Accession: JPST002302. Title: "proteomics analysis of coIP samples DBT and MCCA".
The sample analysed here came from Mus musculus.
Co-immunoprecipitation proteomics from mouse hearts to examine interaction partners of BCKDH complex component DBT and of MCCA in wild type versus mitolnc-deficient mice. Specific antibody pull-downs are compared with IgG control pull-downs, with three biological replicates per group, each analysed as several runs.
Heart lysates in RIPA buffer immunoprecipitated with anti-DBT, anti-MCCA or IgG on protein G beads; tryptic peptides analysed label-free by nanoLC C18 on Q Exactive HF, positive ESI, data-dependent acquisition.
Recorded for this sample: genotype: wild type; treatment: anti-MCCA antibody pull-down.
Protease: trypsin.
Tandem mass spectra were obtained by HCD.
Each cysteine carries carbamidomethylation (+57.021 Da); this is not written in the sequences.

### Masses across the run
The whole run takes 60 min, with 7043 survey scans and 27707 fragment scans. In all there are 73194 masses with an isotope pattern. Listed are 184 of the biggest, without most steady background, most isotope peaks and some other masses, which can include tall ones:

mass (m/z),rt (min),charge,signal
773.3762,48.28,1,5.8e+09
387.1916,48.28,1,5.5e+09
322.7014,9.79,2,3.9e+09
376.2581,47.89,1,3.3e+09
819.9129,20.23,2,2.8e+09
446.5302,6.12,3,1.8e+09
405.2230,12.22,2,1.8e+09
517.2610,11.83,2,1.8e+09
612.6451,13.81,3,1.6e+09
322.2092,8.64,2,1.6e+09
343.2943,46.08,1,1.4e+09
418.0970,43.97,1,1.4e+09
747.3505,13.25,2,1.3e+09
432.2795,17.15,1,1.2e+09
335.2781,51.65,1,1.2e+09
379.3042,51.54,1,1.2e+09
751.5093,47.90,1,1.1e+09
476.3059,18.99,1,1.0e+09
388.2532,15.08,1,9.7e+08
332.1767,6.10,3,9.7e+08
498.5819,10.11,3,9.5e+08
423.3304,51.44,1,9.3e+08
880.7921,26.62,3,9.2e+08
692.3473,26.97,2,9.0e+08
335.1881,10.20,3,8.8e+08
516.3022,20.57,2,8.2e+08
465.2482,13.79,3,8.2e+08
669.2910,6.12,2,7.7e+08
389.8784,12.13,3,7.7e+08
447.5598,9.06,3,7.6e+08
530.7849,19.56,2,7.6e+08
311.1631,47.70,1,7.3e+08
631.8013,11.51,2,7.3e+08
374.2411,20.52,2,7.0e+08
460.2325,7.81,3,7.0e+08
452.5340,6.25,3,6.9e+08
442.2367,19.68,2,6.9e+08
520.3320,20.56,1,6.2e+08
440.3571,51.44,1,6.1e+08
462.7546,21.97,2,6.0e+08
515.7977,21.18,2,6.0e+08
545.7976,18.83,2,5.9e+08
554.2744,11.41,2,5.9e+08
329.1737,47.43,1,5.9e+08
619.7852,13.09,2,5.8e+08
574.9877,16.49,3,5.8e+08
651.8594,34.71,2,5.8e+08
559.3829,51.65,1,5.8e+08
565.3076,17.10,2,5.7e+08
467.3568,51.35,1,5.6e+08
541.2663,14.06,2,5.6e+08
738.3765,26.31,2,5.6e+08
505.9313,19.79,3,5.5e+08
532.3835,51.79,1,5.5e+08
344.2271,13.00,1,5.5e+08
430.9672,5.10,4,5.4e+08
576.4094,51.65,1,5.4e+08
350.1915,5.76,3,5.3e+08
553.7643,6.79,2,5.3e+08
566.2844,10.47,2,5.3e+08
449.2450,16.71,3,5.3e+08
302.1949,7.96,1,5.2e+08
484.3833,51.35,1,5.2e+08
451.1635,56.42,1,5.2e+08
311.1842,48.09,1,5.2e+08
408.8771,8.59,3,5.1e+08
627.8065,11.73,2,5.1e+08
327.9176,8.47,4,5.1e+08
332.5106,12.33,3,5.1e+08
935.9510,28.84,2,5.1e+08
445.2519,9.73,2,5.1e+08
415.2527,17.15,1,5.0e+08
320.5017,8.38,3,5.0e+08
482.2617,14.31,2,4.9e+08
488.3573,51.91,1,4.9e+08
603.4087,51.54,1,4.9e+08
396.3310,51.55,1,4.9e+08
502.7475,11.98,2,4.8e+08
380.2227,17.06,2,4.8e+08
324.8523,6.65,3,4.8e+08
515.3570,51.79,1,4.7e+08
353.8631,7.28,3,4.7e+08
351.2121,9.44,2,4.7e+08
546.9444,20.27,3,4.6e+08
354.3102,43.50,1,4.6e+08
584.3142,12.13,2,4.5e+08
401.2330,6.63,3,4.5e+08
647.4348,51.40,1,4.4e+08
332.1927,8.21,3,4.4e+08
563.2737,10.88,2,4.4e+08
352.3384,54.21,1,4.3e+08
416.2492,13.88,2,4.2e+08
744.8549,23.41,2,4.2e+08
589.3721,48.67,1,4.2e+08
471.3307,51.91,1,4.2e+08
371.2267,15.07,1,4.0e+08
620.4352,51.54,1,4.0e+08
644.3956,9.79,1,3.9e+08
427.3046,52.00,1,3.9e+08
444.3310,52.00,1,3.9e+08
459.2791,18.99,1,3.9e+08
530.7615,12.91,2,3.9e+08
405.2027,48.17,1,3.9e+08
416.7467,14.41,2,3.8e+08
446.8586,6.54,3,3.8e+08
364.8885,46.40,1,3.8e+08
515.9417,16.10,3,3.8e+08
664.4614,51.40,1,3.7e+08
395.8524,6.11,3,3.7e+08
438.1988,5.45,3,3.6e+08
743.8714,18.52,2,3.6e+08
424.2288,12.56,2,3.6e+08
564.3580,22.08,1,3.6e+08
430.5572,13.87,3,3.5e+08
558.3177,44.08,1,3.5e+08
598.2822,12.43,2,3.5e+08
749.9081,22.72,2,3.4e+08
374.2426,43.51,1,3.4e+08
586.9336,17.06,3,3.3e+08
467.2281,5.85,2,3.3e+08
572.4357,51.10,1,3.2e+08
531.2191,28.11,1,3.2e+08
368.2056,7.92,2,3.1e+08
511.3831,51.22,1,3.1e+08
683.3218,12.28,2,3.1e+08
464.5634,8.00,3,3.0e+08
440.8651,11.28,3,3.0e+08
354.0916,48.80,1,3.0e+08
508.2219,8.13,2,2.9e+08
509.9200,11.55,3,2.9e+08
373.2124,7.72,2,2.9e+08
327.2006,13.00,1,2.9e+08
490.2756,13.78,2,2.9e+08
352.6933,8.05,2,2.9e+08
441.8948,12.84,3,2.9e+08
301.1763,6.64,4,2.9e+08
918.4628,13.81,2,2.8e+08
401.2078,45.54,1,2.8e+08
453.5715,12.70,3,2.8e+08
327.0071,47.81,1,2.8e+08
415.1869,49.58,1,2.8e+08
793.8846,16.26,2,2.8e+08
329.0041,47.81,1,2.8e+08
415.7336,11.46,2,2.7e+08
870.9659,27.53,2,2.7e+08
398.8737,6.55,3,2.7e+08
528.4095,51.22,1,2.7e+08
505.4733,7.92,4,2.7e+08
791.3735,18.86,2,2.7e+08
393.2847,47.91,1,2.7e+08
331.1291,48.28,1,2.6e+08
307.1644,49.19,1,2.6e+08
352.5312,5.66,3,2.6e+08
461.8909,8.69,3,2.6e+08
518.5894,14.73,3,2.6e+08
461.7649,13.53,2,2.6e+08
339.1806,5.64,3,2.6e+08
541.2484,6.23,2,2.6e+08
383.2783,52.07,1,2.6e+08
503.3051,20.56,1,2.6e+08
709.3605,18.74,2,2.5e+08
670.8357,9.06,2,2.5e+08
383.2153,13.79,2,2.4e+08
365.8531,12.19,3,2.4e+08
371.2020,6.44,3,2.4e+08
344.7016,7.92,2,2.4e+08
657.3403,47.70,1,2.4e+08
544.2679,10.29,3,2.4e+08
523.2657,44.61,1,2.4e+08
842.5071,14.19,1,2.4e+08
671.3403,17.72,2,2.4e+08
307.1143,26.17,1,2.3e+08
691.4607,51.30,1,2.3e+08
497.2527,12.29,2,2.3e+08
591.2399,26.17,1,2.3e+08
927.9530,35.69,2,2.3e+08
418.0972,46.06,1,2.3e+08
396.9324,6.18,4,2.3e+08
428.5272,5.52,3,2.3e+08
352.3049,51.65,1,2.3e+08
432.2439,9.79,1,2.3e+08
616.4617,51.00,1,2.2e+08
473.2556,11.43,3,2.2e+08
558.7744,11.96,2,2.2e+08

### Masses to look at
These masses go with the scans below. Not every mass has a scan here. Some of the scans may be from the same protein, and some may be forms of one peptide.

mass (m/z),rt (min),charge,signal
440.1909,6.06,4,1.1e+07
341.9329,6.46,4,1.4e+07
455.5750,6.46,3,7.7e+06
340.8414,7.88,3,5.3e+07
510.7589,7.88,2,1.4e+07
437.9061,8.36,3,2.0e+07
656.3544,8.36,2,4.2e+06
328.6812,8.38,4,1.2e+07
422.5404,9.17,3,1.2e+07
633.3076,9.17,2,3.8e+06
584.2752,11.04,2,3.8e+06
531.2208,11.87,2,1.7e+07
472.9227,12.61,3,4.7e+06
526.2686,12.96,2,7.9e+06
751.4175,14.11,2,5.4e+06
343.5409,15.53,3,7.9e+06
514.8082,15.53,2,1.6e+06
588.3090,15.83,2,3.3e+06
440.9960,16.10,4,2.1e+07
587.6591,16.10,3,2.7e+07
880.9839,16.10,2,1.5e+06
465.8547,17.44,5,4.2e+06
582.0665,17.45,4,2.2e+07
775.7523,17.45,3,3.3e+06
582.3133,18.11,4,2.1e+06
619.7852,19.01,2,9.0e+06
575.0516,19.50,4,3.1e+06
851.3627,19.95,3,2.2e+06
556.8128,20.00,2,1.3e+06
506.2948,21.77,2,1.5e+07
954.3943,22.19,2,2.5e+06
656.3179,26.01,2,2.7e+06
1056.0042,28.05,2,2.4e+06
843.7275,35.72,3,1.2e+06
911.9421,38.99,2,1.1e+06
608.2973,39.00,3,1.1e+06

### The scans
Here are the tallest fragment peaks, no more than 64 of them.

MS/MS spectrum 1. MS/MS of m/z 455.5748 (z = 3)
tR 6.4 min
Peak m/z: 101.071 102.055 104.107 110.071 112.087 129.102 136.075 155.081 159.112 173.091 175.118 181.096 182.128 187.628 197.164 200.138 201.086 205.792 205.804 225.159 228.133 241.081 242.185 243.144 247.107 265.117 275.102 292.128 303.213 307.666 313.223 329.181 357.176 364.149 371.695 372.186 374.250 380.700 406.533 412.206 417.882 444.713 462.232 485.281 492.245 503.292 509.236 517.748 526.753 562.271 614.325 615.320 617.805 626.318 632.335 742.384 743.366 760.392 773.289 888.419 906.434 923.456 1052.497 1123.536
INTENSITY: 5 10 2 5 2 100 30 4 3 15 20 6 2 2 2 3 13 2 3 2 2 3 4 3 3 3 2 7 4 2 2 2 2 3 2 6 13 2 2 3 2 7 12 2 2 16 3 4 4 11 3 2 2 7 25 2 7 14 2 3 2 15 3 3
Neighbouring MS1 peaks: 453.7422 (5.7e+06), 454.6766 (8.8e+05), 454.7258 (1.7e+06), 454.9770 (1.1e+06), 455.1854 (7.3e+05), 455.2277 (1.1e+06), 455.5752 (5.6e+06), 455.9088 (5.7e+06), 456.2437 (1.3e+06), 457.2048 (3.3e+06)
Peak identities: 175.118 (y1), 303.213 (y2), 374.250 (y3), 187.628 (y3 2+), 503.292 (y4), 632.335 (y5), 760.392 (y6), 380.700 (y6 2+), 923.456 (y7), 462.232 (y7 2+), 1052.497 (y8), 526.753 (y8 2+), 1123.536 (y9), 562.271 (y9 2+), 626.318 (y10 2+), 417.882 (y10 3+), 242.185 (b2), 313.223 (b3), 485.281 (y4-H2O), 243.144 (y4-H2O 2+), 614.325 (y5-H2O), 307.666 (y5-H2O 2+), 742.384 (y6-H2O), 743.366 (y6-NH3), 371.695 (y6-H2O 2+), 372.186 (y6-NH3 2+), 906.434 (y7-NH3), 517.748 (y8-H2O 2+), 617.805 (y10-NH3 2+), 225.159 (b2-NH3), 173.091 (internal-AE-CO), 200.138 (internal-KA), 201.086 (internal-AE), 292.128 (internal-YQ), 329.181 (internal-KAE), 364.149 (internal-AEY), 492.245 (internal-KAEY), 101.071 (imm Q), 102.055 (imm E), 112.087 (imm R-NH3), 136.075 (imm Y)
Suggested sequence: LKAEYQEEAKR
Posterior probability: 99%

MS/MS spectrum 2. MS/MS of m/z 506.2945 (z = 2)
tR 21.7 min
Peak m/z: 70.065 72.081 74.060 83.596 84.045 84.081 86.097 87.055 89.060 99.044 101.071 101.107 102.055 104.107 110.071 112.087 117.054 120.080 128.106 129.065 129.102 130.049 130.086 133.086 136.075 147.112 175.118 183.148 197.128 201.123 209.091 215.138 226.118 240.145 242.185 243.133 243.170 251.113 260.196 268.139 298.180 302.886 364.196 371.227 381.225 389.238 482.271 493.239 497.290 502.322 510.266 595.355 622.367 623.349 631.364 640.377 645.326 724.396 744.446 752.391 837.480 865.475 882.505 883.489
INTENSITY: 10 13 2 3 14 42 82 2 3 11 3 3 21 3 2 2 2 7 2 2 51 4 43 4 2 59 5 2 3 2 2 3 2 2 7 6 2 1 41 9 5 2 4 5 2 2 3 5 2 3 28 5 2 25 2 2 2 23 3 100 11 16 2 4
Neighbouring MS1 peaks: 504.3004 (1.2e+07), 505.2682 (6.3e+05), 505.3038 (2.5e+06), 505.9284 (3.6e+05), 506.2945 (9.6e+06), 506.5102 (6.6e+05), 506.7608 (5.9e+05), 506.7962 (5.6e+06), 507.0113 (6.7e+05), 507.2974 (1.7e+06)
Peak identities: 147.112 (y1), 260.196 (y2), 389.238 (y3), 502.322 (y4), 631.364 (y5), 744.446 (y6), 268.139 (b2), 381.225 (b3), 510.266 (b4), 623.349 (b5), 752.391 (b6), 865.475 (b7), 129.102 (y1-H2O), 130.086 (y1-NH3), 242.185 (y2-H2O), 243.170 (y2-NH3), 371.227 (y3-H2O), 251.113 (b2-NH3), 364.196 (b3-NH3), 493.239 (b4-NH3), 84.045 (a1), 240.145 (a2), 482.271 (a4), 595.355 (a5), 724.396 (a6), 837.480 (a7), 497.290 (parent-H2O 2+), 215.138 (internal-LE-CO), 243.133 (internal-LE), 84.081 (imm K-NH3), 86.097 (imm L/I), 101.071 (imm Q), 101.107 (imm K), 102.055 (imm E), 112.087 (imm R-NH3)
Suggested sequence: [Gln->pyro-Glu]-QRLEIELK
Posterior probability: 99%

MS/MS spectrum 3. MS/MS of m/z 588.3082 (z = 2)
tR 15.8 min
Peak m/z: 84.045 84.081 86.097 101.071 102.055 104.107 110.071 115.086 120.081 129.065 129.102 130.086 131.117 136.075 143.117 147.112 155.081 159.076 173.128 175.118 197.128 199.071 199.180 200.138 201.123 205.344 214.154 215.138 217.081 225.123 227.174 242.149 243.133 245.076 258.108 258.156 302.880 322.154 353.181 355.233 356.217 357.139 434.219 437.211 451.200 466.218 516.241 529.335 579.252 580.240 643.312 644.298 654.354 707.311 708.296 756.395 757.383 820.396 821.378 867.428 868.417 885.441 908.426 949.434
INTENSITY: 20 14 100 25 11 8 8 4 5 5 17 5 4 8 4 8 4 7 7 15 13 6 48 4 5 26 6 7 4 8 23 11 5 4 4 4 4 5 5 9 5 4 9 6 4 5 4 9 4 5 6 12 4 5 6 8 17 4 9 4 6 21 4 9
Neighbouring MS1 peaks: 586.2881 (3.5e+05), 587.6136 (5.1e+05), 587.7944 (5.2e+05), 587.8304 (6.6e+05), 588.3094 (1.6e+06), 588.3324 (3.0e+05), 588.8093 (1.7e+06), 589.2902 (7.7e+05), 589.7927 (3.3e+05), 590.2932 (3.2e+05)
Peak identities: 175.118 (y1), 322.154 (y2), 451.200 (y3), 580.240 (y4), 708.296 (y5), 821.378 (y6), 949.434 (y7), 227.174 (b2), 355.233 (b3), 258.156 (y2-CH4SO), 516.241 (y4-CH4SO), 644.298 (y5-CH4SO), 757.383 (y6-CH4SO), 885.441 (y7-CH4SO), 466.218 (y7-H2O 2+), 199.180 (a2), 84.045 (imm E-H2O), 86.097 (imm L/I), 101.071 (imm Q), 102.055 (imm E)
Suggested sequence: LLQLQEQ[Deamidated]M[Oxidation]R
Posterior probability: 85%
Other contenders: LLQ[Deamidated]LQEQM[Oxidation]R (prob. 10%); LLQLQ[Deamidated]EQM[Oxidation]R (prob. 5%)
The site of the modification is ambiguous.

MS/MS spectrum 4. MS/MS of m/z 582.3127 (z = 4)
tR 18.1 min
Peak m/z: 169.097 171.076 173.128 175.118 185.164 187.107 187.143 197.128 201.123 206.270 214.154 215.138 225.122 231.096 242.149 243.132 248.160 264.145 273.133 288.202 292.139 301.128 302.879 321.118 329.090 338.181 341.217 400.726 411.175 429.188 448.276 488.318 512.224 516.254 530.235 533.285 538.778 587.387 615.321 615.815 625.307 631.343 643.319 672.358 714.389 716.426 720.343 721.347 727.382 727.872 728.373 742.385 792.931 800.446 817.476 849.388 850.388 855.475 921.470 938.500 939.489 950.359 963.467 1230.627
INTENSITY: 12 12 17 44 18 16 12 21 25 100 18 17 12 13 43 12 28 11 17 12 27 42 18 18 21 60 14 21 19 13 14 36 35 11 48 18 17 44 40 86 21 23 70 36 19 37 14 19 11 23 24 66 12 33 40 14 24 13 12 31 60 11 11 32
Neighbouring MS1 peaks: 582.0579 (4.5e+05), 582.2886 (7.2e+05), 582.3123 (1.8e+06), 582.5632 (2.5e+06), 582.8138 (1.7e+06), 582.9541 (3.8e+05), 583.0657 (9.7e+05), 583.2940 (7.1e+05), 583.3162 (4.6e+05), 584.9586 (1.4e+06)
Peak identities: 248.160 (y2), 448.276 (y4), 714.389 (y6), 939.489 (y8), 538.778 (y9 2+), 1230.627 (y11), 615.815 (y11 2+), 672.358 (y12 2+), 792.931 (y14 2+), 301.128 (b2), 429.188 (b3), 530.235 (b4), 643.319 (b5), 742.385 (b6), 855.475 (b7), 727.382 (b19 3+), 921.470 (y8-H2O), 727.872 (y13-NH3 2+), 411.175 (b3-H2O), 512.224 (b4-H2O), 625.307 (b5-H2O), 273.133 (a2), 615.321 (a5), 173.128 (internal-TV-CO), 187.143 (internal-TL-CO), 197.128 (internal-TL-H2O), 201.123 (internal-TV), 214.154 (internal-IQ-CO), 215.138 (internal-TL), 231.096 (internal-Q[Deamidated]T), 242.149 (internal-IQ), 292.139 (internal-PGH), 341.217 (internal-VIQ), 728.373 (y13-NH3 2+ isotope)
Suggested sequence: HYQTLVIQLPGHPQHQ[Deamidated]TVTK
Posterior probability: 80%
Other contenders: HYQTLVIQLPGHPQ[Deamidated]HQTVTK (prob. 15%)
The site of the modification is ambiguous.

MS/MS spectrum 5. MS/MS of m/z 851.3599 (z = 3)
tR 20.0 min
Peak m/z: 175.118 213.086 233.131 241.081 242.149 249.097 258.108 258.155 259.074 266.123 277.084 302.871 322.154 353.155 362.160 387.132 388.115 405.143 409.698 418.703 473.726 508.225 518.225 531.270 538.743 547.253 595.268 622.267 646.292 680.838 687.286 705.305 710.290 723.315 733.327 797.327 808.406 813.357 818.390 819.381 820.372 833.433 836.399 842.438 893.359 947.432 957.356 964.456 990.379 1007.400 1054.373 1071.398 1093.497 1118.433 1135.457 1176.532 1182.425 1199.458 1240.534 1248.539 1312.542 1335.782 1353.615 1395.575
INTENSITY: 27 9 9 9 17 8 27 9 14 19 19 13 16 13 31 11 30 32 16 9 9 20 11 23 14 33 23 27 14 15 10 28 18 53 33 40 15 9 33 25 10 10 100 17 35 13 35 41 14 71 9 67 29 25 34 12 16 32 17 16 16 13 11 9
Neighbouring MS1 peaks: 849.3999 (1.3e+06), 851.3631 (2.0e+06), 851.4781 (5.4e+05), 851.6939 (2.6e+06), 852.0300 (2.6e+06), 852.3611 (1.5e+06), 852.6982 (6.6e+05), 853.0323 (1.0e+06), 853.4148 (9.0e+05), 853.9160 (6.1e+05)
Peak identities: 175.118 (y1), 322.154 (y2), 595.268 (y4), 710.290 (y5), 797.327 (y6), 957.356 (y7), 1071.398 (y8), 1199.458 (y9), 1312.542 (y10), 266.123 (b2), 508.225 (b4), 622.267 (b5), 723.315 (b6), 362.160 (b6 2+), 836.399 (b7), 418.703 (b7 2+), 964.456 (b8), 1093.497 (b9), 547.253 (b9 2+), 1240.534 (b10), 1353.615 (b11), 258.155 (y2-CH4SO), 531.270 (y4-CH4SO), 646.292 (y5-CH4SO), 733.327 (y6-CH4SO), 893.359 (y7-CH4SO), 1007.400 (y8-CH4SO), 1054.373 (y8-NH3), 1182.425 (y9-NH3), 1248.539 (y10-CH4SO), 1395.575 (y11-CH4SO), 1135.457 (y18-NH3 2+), 249.097 (b2-NH3), 705.305 (b6-H2O), 353.155 (b6-H2O 2+), 818.390 (b7-H2O), 409.698 (b7-H2O 2+), 947.432 (b8-NH3), 473.726 (b8-H2O 2+), 538.743 (b9-NH3 2+), 1176.532 (b10-CH4SO), 808.406 (a7), 242.149 (internal-IQ), 258.108 (internal-QE), 259.074 (internal-EM[Oxidation]-H2O), 277.084 (internal-EM[Oxidation]), 387.132 (internal-QEM[Oxidation]-H2O), 405.143 (internal-QEM[Oxidation]), 518.225 (internal-IQEM[Oxidation])
Suggested sequence: HQNQNTIQEM[Oxidation]LQNCSDCLM[Oxidation]R
Posterior probability: 99%

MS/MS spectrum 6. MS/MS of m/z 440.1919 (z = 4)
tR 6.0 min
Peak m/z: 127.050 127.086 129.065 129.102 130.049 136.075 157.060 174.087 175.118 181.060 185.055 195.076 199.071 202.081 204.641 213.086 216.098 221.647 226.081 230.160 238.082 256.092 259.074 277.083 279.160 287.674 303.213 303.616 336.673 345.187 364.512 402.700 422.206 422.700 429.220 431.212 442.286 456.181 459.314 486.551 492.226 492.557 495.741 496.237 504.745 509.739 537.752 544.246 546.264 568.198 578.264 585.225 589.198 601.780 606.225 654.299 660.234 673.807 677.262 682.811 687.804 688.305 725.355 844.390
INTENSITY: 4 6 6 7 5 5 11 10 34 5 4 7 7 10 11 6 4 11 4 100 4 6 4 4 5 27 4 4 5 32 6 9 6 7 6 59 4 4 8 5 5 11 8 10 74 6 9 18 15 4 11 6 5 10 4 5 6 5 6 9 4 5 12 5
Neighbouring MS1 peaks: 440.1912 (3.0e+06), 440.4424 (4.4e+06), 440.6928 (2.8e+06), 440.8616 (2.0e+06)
Peak identities: 175.118 (y1), 459.314 (y3), 230.160 (y3 2+), 287.674 (y4 2+), 345.187 (y5 2+), 402.700 (y6 2+), 431.212 (y7 2+), 504.745 (y8 2+), 578.264 (y9 2+), 202.081 (b2), 442.286 (y3-NH3), 221.647 (y3-NH3 2+), 279.160 (y4-NH3 2+), 336.673 (y5-NH3 2+), 844.390 (y7-NH3), 422.206 (y7-H2O 2+), 422.700 (y7-NH3 2+), 495.741 (y8-H2O 2+), 496.237 (y8-NH3 2+), 546.264 (y9-CH4SO 2+), 185.055 (b2-NH3), 456.181 (b5-H2O), 585.225 (b6-H2O), 174.087 (a2), 216.098 (internal-SQ), 259.074 (internal-EM[Oxidation]-H2O), 277.083 (internal-EM[Oxidation])
Suggested sequence: NSQGSEM[Oxidation]FGDDDKRR
Posterior probability: 99%

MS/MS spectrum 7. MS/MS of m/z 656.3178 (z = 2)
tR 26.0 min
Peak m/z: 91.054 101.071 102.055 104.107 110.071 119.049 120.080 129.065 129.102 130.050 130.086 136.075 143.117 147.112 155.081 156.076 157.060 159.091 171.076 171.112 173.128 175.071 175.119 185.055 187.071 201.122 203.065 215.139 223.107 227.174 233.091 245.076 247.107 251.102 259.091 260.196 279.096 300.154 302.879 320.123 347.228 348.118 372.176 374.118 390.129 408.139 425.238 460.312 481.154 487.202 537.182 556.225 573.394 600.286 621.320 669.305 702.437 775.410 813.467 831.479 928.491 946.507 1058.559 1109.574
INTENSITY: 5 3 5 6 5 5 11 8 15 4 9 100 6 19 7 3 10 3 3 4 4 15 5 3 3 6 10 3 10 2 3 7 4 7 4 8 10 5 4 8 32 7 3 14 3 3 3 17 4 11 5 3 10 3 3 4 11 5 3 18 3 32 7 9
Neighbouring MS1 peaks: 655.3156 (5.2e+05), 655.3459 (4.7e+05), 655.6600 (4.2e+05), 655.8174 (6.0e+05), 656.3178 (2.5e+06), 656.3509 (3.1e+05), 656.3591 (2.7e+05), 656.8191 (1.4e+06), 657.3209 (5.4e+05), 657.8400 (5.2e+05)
Peak identities: 147.112 (y1), 260.196 (y2), 347.228 (y3), 460.312 (y4), 573.394 (y5), 702.437 (y6), 831.479 (y7), 946.507 (y8), 1109.574 (y9), 203.065 (b2), 481.154 (b4), 129.102 (y1-H2O), 130.086 (y1-NH3), 813.467 (y7-H2O), 928.491 (y8-H2O), 185.055 (b2-H2O), 348.118 (b3-H2O), 175.071 (a2), 173.128 (internal-IS-CO), 201.122 (internal-IS), 223.107 (internal-SY-CO), 227.174 (internal-II), 233.091 (internal-SY-H2O), 245.076 (internal-DE), 251.102 (internal-SY), 259.091 (internal-EE), 279.096 (internal-YD), 372.176 (internal-EEI), 374.118 (internal-DEE), 390.129 (internal-YDE-H2O), 408.139 (internal-YDE), 487.202 (internal-DEEI), 537.182 (internal-YDEE), 102.055 (imm E), 136.075 (imm Y)
Suggested sequence: N[Deamidated]SYDEEIISLK
Posterior probability: 98%

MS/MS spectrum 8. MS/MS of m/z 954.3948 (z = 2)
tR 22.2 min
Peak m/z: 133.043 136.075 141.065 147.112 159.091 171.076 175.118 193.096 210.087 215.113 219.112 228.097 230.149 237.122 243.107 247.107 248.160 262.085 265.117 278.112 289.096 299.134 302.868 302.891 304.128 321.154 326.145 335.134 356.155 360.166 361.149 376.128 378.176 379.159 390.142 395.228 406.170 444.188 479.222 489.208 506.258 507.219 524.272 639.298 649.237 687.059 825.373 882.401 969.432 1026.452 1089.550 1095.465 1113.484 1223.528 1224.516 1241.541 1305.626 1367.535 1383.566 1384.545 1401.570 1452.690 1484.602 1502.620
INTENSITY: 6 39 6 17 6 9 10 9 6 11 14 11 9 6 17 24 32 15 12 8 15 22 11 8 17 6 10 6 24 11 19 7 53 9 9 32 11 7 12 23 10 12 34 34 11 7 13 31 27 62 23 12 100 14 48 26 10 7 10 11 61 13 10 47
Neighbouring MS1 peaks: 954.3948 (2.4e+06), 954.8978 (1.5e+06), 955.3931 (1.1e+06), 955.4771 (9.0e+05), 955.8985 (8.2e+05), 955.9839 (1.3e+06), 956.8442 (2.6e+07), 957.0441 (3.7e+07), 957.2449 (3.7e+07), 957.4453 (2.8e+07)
Peak identities: 147.112 (y1), 248.160 (y2), 395.228 (y3), 524.272 (y4), 639.298 (y5), 825.373 (y6), 882.401 (y7), 969.432 (y8), 1026.452 (y9), 1113.484 (y10), 1241.541 (y11), 1401.570 (y12), 1502.620 (y13), 243.107 (b4), 406.170 (b5), 507.219 (b6), 230.149 (y2-H2O), 506.258 (y4-H2O), 1095.465 (y10-H2O), 1223.528 (y11-H2O), 1224.516 (y11-NH3), 1383.566 (y12-H2O), 1484.602 (y13-H2O), 489.208 (b6-H2O), 649.237 (b7-H2O), 215.113 (a4), 378.176 (a5), 479.222 (a6), 237.122 (internal-YT-CO), 247.107 (internal-YT-H2O), 262.085 (internal-TC), 265.117 (internal-YT), 278.112 (internal-GGY), 289.096 (internal-CQ), 376.128 (internal-CQS), 379.159 (internal-GGYT), 390.142 (internal-TCQ), 133.043 (imm C(cam)), 136.075 (imm Y), 159.091 (imm W)
Suggested sequence: GAGGYTCQSGSGWDEFTK
Posterior probability: 99%

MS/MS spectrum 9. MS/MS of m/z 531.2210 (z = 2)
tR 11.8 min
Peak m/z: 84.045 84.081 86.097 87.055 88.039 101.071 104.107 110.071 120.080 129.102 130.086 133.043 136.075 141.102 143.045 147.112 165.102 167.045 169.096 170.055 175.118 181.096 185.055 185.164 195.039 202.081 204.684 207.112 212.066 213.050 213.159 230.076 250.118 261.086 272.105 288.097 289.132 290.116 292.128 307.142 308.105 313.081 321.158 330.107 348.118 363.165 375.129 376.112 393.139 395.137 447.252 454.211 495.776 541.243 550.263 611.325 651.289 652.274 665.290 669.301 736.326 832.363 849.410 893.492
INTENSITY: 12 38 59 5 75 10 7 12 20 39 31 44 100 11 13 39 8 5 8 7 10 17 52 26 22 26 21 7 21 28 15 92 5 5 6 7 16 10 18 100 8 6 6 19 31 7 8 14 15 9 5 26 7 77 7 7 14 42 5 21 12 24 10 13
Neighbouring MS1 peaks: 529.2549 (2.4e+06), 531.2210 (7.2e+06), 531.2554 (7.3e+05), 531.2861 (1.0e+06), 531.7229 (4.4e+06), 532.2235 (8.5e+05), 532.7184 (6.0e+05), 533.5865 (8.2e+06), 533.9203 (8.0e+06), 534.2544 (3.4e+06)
Peak identities: 147.112 (y1), 307.142 (y2), 454.211 (y3), 541.243 (y4), 669.301 (y5), 832.363 (y6), 230.076 (b2), 393.139 (b3), 129.102 (y1-H2O), 130.086 (y1-NH3), 289.132 (y2-H2O), 290.116 (y2-NH3), 651.289 (y5-H2O), 652.274 (y5-NH3), 212.066 (b2-H2O), 213.050 (b2-NH3), 375.129 (b3-H2O), 376.112 (b3-NH3), 88.039 (a1), 202.081 (a2), 292.128 (internal-YQ), 308.105 (internal-FC), 363.165 (internal-QSF), 395.137 (internal-SFC), 84.045 (imm Q-NH3), 84.081 (imm K-NH3), 87.055 (imm N), 101.071 (imm Q), 120.080 (imm F), 133.043 (imm C(cam)), 136.075 (imm Y)
Suggested sequence: DNYQSFCK
Posterior probability: 99%

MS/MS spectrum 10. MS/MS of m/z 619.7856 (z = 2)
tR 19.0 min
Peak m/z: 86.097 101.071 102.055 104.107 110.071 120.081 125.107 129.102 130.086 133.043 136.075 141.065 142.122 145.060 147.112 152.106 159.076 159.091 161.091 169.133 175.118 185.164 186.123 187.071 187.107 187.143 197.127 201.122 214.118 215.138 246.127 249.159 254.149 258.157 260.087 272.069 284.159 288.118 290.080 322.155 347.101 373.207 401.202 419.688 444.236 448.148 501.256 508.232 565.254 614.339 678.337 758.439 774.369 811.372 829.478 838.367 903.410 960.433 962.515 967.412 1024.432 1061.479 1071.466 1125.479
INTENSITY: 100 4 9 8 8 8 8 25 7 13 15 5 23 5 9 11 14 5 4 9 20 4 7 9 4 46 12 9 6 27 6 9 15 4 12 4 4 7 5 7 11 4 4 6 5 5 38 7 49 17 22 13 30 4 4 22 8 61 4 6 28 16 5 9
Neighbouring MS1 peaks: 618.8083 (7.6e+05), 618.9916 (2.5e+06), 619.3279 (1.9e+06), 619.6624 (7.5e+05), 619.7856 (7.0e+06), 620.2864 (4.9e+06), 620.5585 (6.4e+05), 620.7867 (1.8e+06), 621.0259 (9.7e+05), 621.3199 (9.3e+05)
Peak identities: 175.118 (y1), 322.155 (y2), 508.232 (y3), 565.254 (y4), 678.337 (y5), 838.367 (y6), 419.688 (y6 2+), 967.412 (y7), 1024.432 (y8), 1125.479 (y9), 215.138 (b2), 401.202 (b4), 258.157 (y2-CH4SO), 444.236 (y3-CH4SO), 501.256 (y4-CH4SO), 614.339 (y5-CH4SO), 774.369 (y6-CH4SO), 903.410 (y7-CH4SO), 960.433 (y8-CH4SO), 1061.479 (y9-CH4SO), 197.127 (b2-H2O), 254.149 (b3-H2O), 187.143 (a2), 373.207 (a4), 141.065 (internal-TG-H2O), 159.076 (internal-TG), 187.071 (internal-GE), 272.069 (internal-EC-H2O), 288.118 (internal-TGE), 290.080 (internal-EC), 347.101 (internal-GEC), 448.148 (internal-TGEC), 86.097 (imm L/I), 102.055 (imm E), 133.043 (imm C(cam)), 159.091 (imm W)
Suggested sequence: LTGECLGWM[Oxidation]R
Posterior probability: 99%

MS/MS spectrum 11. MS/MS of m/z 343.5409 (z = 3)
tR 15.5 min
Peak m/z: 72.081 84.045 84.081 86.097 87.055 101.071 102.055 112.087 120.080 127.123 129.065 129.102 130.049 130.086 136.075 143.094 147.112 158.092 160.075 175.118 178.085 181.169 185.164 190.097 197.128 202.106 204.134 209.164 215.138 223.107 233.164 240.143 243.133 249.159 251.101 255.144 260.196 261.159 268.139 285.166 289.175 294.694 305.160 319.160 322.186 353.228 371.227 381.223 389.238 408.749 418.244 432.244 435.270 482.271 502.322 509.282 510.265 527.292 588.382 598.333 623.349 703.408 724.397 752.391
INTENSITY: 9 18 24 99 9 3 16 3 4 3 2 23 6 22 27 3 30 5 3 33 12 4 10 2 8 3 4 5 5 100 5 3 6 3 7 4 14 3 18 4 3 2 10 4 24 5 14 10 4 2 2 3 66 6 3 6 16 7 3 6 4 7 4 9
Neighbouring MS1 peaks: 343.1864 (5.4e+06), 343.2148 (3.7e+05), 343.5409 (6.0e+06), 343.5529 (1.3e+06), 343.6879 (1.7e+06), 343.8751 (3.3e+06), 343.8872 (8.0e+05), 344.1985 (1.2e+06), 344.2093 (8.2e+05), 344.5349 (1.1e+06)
Relative to scan 2, the neutral mass is about 17.03 Da heavier. Recurring here: that scan's y1, y2, y3 and y4. Moved by the same mass: scan 2's b2 to 285.166, b4 to 527.292.
Peak identities: 147.112 (y1), 260.196 (y2), 389.238 (y3), 502.322 (y4), 285.166 (b2), 527.292 (b4), 129.102 (y1-H2O), 130.086 (y1-NH3), 371.227 (y3-H2O), 268.139 (b2-NH3), 381.223 (b3-NH3), 509.282 (b4-H2O), 510.265 (b4-NH3), 255.144 (b4-H2O 2+), 623.349 (b5-NH3), 752.391 (b6-NH3), 101.071 (a1), 84.045 (imm E-H2O), 84.081 (imm K-NH3), 86.097 (imm L/I), 102.055 (imm E), 112.087 (imm R-NH3)
Suggested sequence: QRLEIELK
Posterior probability: 99%

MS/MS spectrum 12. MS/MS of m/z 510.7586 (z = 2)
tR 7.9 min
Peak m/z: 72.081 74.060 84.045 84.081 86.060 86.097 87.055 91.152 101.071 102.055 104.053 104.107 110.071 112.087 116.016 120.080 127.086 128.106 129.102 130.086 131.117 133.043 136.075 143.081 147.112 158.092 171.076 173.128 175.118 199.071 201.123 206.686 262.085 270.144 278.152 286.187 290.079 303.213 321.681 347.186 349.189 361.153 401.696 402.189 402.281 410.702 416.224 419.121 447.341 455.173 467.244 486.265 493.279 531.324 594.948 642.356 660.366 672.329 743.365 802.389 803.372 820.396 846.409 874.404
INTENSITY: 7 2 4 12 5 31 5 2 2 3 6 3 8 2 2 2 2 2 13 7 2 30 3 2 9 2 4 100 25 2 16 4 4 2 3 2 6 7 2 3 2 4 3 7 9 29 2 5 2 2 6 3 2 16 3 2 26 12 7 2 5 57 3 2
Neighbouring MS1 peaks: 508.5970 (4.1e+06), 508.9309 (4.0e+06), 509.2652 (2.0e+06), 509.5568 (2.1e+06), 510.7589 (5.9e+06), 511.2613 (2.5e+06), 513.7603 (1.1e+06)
Peak identities: 175.118 (y1), 303.213 (y2), 402.281 (y3), 531.324 (y4), 660.366 (y5), 820.396 (y6), 410.702 (y6 2+), 467.244 (y7 2+), 201.123 (b2), 361.153 (b3), 158.092 (y1-NH3), 286.187 (y2-NH3), 642.356 (y5-H2O), 321.681 (y5-H2O 2+), 802.389 (y6-H2O), 803.372 (y6-NH3), 401.696 (y6-H2O 2+), 402.189 (y6-NH3 2+), 173.128 (a2), 262.085 (internal-CE-CO), 290.079 (internal-CE), 419.121 (internal-CEE), 72.081 (imm V), 84.045 (imm E-H2O), 84.081 (imm K-NH3), 86.097 (imm L/I), 102.055 (imm E), 112.087 (imm R-NH3), 133.043 (imm C(cam))
Suggested sequence: SLCEEVKR
Posterior probability: 99%

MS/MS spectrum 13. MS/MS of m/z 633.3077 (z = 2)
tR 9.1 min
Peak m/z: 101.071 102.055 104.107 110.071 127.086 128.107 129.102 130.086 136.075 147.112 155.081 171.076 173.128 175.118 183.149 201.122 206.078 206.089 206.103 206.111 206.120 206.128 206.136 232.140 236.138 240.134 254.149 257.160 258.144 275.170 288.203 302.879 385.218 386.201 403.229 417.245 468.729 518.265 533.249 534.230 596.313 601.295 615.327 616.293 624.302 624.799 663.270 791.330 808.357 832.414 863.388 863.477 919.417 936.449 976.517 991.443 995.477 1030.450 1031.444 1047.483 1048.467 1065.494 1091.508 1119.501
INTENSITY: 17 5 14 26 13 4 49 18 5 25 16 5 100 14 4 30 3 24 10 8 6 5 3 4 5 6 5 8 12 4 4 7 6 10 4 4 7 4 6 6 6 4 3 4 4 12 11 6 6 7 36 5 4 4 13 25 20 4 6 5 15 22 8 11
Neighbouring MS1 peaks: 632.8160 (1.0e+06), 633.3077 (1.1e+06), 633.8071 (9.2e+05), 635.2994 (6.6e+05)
Peak identities: 147.112 (y1), 275.170 (y2), 403.229 (y3), 936.449 (y7), 468.729 (y7 2+), 1065.494 (y8), 533.249 (y8 2+), 201.122 (b2), 601.295 (b5), 863.388 (b7), 991.443 (b8), 1119.501 (b9), 129.102 (y1-H2O), 130.086 (y1-NH3), 257.160 (y2-H2O), 258.144 (y2-NH3), 385.218 (y3-H2O), 386.201 (y3-NH3), 919.417 (y7-NH3), 1047.483 (y8-H2O), 1048.467 (y8-NH3), 173.128 (a2), 1091.508 (a9), 624.302 (parent-H2O 2+), 624.799 (parent-NH3 2+), 534.230 (internal-DRFD), 101.071 (imm Q), 102.055 (imm E)
Suggested sequence: TVEDRFDQQK
Posterior probability: 99%

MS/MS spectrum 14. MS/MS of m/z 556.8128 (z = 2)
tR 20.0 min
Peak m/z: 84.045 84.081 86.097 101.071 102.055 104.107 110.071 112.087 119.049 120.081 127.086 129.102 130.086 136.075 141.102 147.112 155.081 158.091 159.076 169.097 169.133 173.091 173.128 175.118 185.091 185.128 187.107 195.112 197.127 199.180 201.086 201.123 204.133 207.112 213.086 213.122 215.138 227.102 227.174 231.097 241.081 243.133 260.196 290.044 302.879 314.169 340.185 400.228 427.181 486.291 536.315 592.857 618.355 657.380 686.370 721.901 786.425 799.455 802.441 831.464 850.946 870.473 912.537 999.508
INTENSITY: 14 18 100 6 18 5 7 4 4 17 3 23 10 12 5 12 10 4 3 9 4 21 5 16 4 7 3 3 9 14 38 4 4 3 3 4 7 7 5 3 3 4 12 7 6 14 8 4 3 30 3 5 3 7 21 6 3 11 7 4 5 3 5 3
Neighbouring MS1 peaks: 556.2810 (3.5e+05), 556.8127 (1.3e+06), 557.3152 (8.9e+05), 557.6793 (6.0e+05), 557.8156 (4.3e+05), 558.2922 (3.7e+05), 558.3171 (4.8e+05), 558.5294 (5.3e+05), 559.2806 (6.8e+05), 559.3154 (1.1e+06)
Peak identities: 147.112 (y1), 260.196 (y2), 486.291 (y4), 686.370 (y6), 799.455 (y7), 400.228 (y7 2+), 912.537 (y8), 201.086 (b2), 314.169 (b3), 129.102 (y1-H2O), 130.086 (y1-NH3), 173.091 (a2), 185.128 (internal-IA), 199.180 (internal-LI-CO), 215.138 (internal-EL-CO), 227.102 (internal-Q[Deamidated]P), 227.174 (internal-LI), 243.133 (internal-EL), 340.185 (internal-PEL), 427.181 (internal-AQ[Deamidated]PE), 84.045 (imm E-H2O), 84.081 (imm K-NH3), 86.097 (imm L/I), 102.055 (imm E)
Suggested sequence: AELIAQ[Deamidated]PELK
Posterior probability: 98%

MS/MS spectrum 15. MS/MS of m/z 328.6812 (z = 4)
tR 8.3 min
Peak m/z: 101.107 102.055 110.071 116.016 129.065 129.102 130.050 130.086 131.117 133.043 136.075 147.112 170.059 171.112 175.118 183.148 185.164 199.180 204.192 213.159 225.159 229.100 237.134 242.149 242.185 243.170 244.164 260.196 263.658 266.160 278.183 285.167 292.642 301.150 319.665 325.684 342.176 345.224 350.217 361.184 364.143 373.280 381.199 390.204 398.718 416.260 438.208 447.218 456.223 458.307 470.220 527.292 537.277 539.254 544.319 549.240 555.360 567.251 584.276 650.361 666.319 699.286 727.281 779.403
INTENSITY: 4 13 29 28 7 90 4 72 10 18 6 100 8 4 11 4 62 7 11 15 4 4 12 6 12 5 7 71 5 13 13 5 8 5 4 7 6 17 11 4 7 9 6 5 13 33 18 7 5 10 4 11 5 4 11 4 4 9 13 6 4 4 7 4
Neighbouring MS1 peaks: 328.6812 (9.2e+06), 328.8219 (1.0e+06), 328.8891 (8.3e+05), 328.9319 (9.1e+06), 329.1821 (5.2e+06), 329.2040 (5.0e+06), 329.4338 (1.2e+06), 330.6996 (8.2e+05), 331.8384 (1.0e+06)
Peak identities: 147.112 (y1), 260.196 (y2), 373.280 (y3), 213.159 (b2), 350.217 (b3), 650.361 (b6), 325.684 (b6 2+), 779.403 (b7), 390.204 (b7 2+), 470.220 (b8 2+), 129.102 (y1-H2O), 130.086 (y1-NH3), 242.185 (y2-H2O), 243.170 (y2-NH3), 381.199 (b7-H2O 2+), 185.164 (a2), 237.134 (internal-VH), 266.160 (internal-HK), 301.150 (internal-KGD), 438.208 (internal-HKGD), 101.107 (imm K), 102.055 (imm E), 110.071 (imm H), 133.043 (imm C(cam))
Suggested sequence: IVHKGDECILK
Posterior probability: 99%

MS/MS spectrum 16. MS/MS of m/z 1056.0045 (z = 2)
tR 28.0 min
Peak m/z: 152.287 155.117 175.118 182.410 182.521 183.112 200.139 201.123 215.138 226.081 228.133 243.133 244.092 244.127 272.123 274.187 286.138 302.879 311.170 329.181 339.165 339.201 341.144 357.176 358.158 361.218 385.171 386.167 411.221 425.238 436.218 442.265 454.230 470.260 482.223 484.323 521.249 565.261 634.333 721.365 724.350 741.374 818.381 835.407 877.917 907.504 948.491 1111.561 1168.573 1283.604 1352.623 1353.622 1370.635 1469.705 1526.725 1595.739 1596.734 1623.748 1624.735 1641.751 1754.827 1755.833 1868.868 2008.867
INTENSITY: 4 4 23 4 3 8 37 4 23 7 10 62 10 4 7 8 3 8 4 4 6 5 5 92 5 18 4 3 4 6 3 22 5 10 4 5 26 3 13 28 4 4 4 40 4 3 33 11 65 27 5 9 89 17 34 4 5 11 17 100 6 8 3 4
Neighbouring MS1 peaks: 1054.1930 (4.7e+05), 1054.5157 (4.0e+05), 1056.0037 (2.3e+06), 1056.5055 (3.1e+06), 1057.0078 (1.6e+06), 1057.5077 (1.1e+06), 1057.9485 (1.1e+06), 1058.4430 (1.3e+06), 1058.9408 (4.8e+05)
Peak identities: 175.118 (y1), 274.187 (y2), 361.218 (y3), 521.249 (y4), 634.333 (y5), 721.365 (y6), 835.407 (y7), 948.491 (y8), 1111.561 (y9), 1168.573 (y10), 1283.604 (y11), 1370.635 (y12), 1469.705 (y13), 1526.725 (y14), 1641.751 (y15), 1754.827 (y16), 877.917 (y16 2+), 1868.868 (y17), 243.133 (b2), 357.176 (b3), 470.260 (b4), 741.374 (b7), 818.381 (y7-NH3), 1352.623 (y12-H2O), 1623.748 (y15-H2O), 1624.735 (y15-NH3), 339.165 (b3-H2O), 724.350 (b7-NH3), 215.138 (a2), 329.181 (a3), 442.265 (a4), 183.112 (internal-SL-H2O), 200.139 (internal-NI-CO), 201.123 (internal-SL), 226.081 (internal-EN-H2O), 228.133 (internal-NI), 244.092 (internal-EN), 244.127 (internal-GVS), 272.123 (internal-N[Deamidated]GV), 286.138 (internal-IN[Deamidated]G), 1755.833 (y16 isotope)
Suggested sequence: LENIN[Deamidated]GVSDGYLNSLCSVR
Posterior probability: 99%

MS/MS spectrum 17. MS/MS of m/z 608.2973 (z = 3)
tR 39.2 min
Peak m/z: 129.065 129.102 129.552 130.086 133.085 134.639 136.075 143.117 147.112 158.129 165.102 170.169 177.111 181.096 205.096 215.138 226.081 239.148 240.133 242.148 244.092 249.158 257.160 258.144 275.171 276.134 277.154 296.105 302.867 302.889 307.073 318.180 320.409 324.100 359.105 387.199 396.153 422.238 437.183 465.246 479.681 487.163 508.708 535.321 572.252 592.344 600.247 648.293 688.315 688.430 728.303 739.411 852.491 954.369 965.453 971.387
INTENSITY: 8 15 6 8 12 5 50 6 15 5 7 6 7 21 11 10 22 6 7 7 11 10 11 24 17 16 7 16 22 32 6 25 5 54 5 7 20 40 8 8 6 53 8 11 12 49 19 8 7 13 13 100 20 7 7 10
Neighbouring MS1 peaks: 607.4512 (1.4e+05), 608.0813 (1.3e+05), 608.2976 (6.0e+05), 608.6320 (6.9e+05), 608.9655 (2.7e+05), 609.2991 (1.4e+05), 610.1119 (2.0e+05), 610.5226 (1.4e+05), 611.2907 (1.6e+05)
Peak identities: 147.112 (y1), 275.171 (y2), 422.238 (y3), 535.321 (y4), 592.344 (y5), 739.411 (y6), 852.491 (y7), 324.100 (b2), 487.163 (b3), 600.247 (b4), 728.303 (b5), 971.387 (b7), 129.102 (y1-H2O), 130.086 (y1-NH3), 257.160 (y2-H2O), 258.144 (y2-NH3), 954.369 (b7-NH3), 296.105 (a2), 572.252 (a4), 205.096 (internal-FG), 226.081 (internal-NE-H2O), 242.148 (internal-LQ), 244.092 (internal-NE), 249.158 (internal-YL-CO), 276.134 (internal-FQ), 277.154 (internal-YL), 318.180 (internal-IFG), 437.183 (internal-CYL), 465.246 (internal-FGLF), 136.075 (imm Y)
Suggested sequence: YCYLQNEIFGLFQK
Posterior probability: 99%

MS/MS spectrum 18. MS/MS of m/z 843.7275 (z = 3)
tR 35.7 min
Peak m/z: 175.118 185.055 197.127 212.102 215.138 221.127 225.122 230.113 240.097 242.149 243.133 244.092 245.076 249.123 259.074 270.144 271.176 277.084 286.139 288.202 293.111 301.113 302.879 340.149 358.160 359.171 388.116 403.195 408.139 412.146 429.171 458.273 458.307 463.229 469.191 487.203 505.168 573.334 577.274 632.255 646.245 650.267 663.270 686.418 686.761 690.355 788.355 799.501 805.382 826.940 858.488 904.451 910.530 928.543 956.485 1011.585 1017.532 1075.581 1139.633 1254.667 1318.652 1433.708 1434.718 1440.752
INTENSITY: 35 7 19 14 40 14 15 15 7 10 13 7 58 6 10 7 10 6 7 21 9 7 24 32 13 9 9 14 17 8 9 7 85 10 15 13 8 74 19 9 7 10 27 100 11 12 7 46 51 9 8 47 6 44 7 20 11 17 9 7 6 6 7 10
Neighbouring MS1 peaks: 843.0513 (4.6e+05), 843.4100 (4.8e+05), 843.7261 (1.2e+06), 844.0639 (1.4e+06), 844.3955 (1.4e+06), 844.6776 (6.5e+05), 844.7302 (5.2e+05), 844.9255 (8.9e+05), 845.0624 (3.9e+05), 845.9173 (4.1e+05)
Peak identities: 175.118 (y1), 288.202 (y2), 458.307 (y4), 573.334 (y5), 686.418 (y6), 799.501 (y7), 928.543 (y8), 1075.581 (y9), 1318.652 (y11), 243.133 (b2), 358.160 (b3), 487.203 (b4), 650.267 (b5), 271.176 (y2-NH3), 910.530 (y8-H2O), 1011.585 (y9-CH4SO), 1139.633 (y10-CH4SO), 1254.667 (y11-CH4SO), 225.122 (b2-H2O), 340.149 (b3-H2O), 469.191 (b4-H2O), 632.255 (b5-H2O), 215.138 (a2), 212.102 (internal-TQ-H2O), 221.127 (internal-FT-CO), 230.113 (internal-TQ), 244.092 (internal-DQ), 245.076 (internal-DE), 249.123 (internal-FT), 259.074 (internal-M[Oxidation]E-H2O), 277.084 (internal-M[Oxidation]E), 286.139 (internal-IDG), 293.111 (internal-EY), 301.113 (internal-AND), 408.139 (internal-DEY), 429.171 (internal-QAND), 505.168 (internal-NDQM[Oxidation])
Suggested sequence: ELDEYFTQANDQM[Oxidation]EIIDGLIR
Posterior probability: 99%

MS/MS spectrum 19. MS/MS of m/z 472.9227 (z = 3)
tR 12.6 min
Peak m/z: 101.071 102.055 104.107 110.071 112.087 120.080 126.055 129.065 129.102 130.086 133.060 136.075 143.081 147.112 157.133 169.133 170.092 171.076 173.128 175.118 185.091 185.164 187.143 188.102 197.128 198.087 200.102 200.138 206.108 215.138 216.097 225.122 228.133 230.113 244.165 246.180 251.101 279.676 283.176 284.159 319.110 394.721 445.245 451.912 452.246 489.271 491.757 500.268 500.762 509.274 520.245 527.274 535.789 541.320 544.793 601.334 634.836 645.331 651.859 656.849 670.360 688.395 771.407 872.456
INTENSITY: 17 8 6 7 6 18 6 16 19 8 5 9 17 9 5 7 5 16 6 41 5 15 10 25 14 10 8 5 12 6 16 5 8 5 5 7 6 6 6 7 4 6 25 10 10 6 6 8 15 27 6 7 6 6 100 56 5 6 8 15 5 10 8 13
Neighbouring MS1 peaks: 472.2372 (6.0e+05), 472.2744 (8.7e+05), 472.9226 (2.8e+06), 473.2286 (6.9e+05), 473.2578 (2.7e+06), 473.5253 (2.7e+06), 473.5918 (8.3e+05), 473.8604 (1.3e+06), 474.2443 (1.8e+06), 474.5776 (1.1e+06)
Peak identities: 175.118 (y1), 279.676 (y4 2+), 394.721 (y6 2+), 445.245 (y7 2+), 509.274 (y8 2+), 544.793 (y9 2+), 601.334 (y10 2+), 651.859 (y11 2+), 216.097 (b2), 541.320 (y4-NH3), 670.360 (y5-NH3), 771.407 (y6-NH3), 872.456 (y7-NH3), 500.268 (y8-H2O 2+), 500.762 (y8-NH3 2+), 535.789 (y9-H2O 2+), 198.087 (b2-H2O), 188.102 (a2), 187.143 (internal-TL-CO), 197.128 (internal-TL-H2O), 200.102 (internal-AQ), 200.138 (internal-NL-CO), 215.138 (internal-TL), 228.133 (internal-NL), 230.113 (internal-QT), 101.071 (imm Q), 102.055 (imm E), 112.087 (imm R-NH3)
Suggested sequence: NTLAQTTENLRR
Posterior probability: 99%

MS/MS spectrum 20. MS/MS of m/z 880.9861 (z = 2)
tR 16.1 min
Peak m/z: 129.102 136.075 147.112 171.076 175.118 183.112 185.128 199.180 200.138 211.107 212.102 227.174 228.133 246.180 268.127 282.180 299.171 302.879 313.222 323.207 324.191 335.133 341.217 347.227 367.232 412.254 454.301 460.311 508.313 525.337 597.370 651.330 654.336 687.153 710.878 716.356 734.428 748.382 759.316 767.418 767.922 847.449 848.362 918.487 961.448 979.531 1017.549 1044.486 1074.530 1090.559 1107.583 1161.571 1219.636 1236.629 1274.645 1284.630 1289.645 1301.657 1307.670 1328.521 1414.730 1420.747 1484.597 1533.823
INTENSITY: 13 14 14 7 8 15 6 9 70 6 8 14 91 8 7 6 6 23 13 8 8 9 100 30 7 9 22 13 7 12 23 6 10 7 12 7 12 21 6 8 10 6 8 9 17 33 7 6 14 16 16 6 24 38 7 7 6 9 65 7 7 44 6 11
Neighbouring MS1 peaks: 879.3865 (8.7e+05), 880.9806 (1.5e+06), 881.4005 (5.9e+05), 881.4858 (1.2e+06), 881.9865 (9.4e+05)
Peak identities: 147.112 (y1), 246.180 (y2), 347.227 (y3), 460.311 (y4), 597.370 (y5), 734.428 (y6), 979.531 (y9), 1107.583 (y10), 1236.629 (y11), 1307.670 (y12), 654.336 (y12 2+), 1420.747 (y13), 710.878 (y13 2+), 1533.823 (y14), 767.418 (y14 2+), 228.133 (b2), 341.217 (b3), 454.301 (b4), 525.337 (b5), 1301.657 (b12), 651.330 (b12 2+), 1414.730 (b13), 129.102 (y1-H2O), 1090.559 (y10-NH3), 1289.645 (y12-H2O), 211.107 (b2-NH3), 323.207 (b3-H2O), 324.191 (b3-NH3), 508.313 (b5-NH3), 1284.630 (b12-NH3), 200.138 (a2), 313.222 (a3), 185.128 (internal-LA), 199.180 (internal-LL-CO), 227.174 (internal-LL), 767.922 (y14 2+ isotope)
Suggested sequence: NLLLAEQGSTHHITVK
Posterior probability: 99%

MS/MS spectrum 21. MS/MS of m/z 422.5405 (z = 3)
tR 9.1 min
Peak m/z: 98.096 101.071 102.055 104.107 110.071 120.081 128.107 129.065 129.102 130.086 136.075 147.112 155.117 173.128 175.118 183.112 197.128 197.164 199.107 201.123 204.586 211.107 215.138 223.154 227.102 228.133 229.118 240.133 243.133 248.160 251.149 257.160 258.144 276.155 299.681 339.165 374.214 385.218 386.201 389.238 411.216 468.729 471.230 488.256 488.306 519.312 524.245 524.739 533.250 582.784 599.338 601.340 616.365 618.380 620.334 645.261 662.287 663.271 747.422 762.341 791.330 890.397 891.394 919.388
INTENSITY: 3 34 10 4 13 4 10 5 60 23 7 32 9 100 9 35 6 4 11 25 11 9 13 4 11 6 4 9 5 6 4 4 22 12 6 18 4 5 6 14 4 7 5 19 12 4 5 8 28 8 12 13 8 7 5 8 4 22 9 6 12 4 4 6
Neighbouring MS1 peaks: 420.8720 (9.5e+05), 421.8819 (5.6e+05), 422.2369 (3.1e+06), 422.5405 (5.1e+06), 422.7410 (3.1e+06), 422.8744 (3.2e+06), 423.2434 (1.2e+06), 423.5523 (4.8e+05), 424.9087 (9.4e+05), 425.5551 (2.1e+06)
Same neutral mass as scan 13, at another charge and at about the same time. Shared peaks include that scan's b2, y1, y7 2+ and y8 2+.
Peak identities: 147.112 (y1), 411.216 (y6 2+), 468.729 (y7 2+), 533.250 (y8 2+), 582.784 (y9 2+), 201.123 (b2), 129.102 (y1-H2O), 130.086 (y1-NH3), 257.160 (y2-H2O), 258.144 (y2-NH3), 385.218 (y3-H2O), 386.201 (y3-NH3), 524.245 (y8-H2O 2+), 524.739 (y8-NH3 2+), 183.112 (b2-H2O), 173.128 (a2), 101.071 (imm Q), 102.055 (imm E), 120.081 (imm F)
Suggested sequence: TVEDRFDQQK
Posterior probability: 99%

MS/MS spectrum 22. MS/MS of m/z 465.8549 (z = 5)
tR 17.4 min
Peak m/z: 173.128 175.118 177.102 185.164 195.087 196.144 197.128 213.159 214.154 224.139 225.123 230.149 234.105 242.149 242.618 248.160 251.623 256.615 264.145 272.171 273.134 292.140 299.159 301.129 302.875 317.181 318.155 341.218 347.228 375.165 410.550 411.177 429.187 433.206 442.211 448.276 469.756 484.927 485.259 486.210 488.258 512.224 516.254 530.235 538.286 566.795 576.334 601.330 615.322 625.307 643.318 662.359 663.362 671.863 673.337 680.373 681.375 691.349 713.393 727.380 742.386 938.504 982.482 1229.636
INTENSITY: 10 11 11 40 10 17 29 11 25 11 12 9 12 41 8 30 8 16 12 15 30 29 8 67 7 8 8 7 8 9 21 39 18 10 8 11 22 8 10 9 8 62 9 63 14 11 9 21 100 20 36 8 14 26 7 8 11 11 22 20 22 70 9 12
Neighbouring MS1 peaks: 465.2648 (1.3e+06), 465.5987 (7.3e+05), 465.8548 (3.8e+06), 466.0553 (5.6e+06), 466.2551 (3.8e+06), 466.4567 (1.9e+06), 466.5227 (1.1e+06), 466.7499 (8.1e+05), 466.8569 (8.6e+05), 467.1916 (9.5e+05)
Peak identities: 248.160 (y2), 347.228 (y3), 448.276 (y4), 576.334 (y5), 713.393 (y6), 938.504 (y8), 469.756 (y8 2+), 538.286 (y9 2+), 566.795 (y10 2+), 1229.636 (y11), 615.322 (y11 2+), 410.550 (y11 3+), 671.863 (y12 2+), 301.129 (b2), 429.187 (b3), 530.235 (b4), 643.318 (b5), 742.386 (b6), 230.149 (y2-H2O), 727.380 (y13-NH3 2+), 411.177 (b3-H2O), 512.224 (b4-H2O), 256.615 (b4-H2O 2+), 625.307 (b5-H2O), 273.134 (a2), 185.164 (internal-LV-CO), 195.087 (internal-GH), 213.159 (internal-LV), 214.154 (internal-IQ-CO), 242.149 (internal-IQ), 292.140 (internal-PGH), 341.218 (internal-VIQ), 691.349 (internal-PQHQTV)
Suggested sequence: HYQTLVIQLPGHPQHQTVTK
Posterior probability: 99%

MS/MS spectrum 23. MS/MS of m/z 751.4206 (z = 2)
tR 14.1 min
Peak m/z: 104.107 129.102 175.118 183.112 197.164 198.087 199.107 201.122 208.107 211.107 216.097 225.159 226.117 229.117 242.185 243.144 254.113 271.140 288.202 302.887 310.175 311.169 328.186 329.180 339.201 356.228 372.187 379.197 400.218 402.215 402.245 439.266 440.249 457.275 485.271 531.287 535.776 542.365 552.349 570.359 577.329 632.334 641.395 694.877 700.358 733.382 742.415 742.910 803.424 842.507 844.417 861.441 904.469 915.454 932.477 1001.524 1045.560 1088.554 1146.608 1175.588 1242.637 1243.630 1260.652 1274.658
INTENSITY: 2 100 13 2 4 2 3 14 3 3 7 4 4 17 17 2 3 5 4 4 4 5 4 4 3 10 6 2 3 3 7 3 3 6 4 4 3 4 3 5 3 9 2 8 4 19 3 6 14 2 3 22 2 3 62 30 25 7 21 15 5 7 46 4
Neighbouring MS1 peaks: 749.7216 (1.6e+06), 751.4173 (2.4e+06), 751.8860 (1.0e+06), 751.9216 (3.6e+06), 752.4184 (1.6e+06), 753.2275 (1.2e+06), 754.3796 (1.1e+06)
Peak identities: 175.118 (y1), 288.202 (y2), 402.245 (y3), 531.287 (y4), 632.334 (y5), 733.382 (y6), 861.441 (y7), 932.477 (y8), 1045.560 (y9), 1146.608 (y10), 1260.652 (y11), 694.877 (y12 2+), 242.185 (b2), 356.228 (b3), 457.275 (b4), 570.359 (b5), 641.395 (b6), 844.417 (y7-NH3), 915.454 (y8-NH3), 1242.637 (y11-H2O), 1243.630 (y11-NH3), 225.159 (b2-NH3), 339.201 (b3-NH3), 439.266 (b4-H2O), 440.249 (b4-NH3), 552.349 (b5-H2O), 542.365 (a5), 742.415 (parent-H2O 2+), 742.910 (parent-NH3 2+), 198.087 (internal-NT-H2O), 216.097 (internal-NT), 243.144 (internal-KN), 311.169 (internal-NTL-H2O), 329.180 (internal-NTL), 400.218 (internal-NTLA)
Suggested sequence: LKNTLAQTTENLR
Posterior probability: 99%

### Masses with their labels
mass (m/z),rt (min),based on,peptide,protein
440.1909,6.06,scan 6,NSQGSEM[Oxidation]FGDDDKRR,Dsp
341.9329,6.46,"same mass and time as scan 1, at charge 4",LKAEYQEEAKR,Dsp
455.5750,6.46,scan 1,LKAEYQEEAKR,Dsp
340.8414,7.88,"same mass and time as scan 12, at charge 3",SLCEEVKR,Dsp
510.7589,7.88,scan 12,SLCEEVKR,Dsp
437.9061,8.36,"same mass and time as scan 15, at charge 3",IVHKGDECILK,Dsp
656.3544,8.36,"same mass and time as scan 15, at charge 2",IVHKGDECILK,Dsp
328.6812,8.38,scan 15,IVHKGDECILK,Dsp
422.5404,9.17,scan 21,TVEDRFDQQK,Dsp
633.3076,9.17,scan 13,TVEDRFDQQK,Dsp
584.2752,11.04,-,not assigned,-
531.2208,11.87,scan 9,DNYQSFCK,Dsp
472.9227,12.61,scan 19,NTLAQTTENLRR,Dsp
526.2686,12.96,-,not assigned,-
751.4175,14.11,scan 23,LKNTLAQTTENLR,Dsp
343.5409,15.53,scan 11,QRLEIELK,Dsp
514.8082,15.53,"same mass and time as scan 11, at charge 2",QRLEIELK,Dsp
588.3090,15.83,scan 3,LLQLQEQ[Deamidated]M[Oxidation]R (site uncertain),Dsp
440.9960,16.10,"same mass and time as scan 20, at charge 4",NLLLAEQGSTHHITVK,Dsp
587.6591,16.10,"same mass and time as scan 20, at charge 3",NLLLAEQGSTHHITVK,Dsp
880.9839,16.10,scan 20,NLLLAEQGSTHHITVK,Dsp
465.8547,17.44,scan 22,HYQTLVIQLPGHPQHQTVTK,Dsp
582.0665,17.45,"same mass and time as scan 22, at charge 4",HYQTLVIQLPGHPQHQTVTK,Dsp
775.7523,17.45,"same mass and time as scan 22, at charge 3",HYQTLVIQLPGHPQHQTVTK,Dsp
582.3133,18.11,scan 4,HYQTLVIQLPGHPQHQ[Deamidated]TVTK (site uncertain),Dsp
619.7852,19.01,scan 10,LTGECLGWM[Oxidation]R,Dsp
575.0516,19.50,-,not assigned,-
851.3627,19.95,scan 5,HQNQNTIQEM[Oxidation]LQNCSDCLM[Oxidation]R,Dsp
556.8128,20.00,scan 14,AELIAQ[Deamidated]PELK,Dsp
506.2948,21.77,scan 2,[Gln->pyro-Glu]-QRLEIELK,Dsp
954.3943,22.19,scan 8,GAGGYTCQSGSGWDEFTK,Dsp
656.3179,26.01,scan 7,N[Deamidated]SYDEEIISLK,Dsp
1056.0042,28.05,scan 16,LENIN[Deamidated]GVSDGYLNSLCSVR,Dsp
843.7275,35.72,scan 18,ELDEYFTQANDQM[Oxidation]EIIDGLIR,Dsp
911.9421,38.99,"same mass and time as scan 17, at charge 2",YCYLQNEIFGLFQK,Dsp
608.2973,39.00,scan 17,YCYLQNEIFGLFQK,Dsp

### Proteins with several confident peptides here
- Scans 1, 2, 3, 4, 5, 6, 7, 8, 9, 10, 11, 12, 13, 14, 15, 16, 17, 18, 19, 20, 21, 22 and 23: 20 peptides of Desmoplakin (Dsp, E9Q557). These scans cover residues 77-106, 118-138, 154-162, 180-197, 199-208, 487-497, 605-619, 630-649, 702-717, 751-783, 905-912, 1139-1148, 1301-1308, 1342-1352, 1365-1375 and 1416-1437 of its 2883 residues.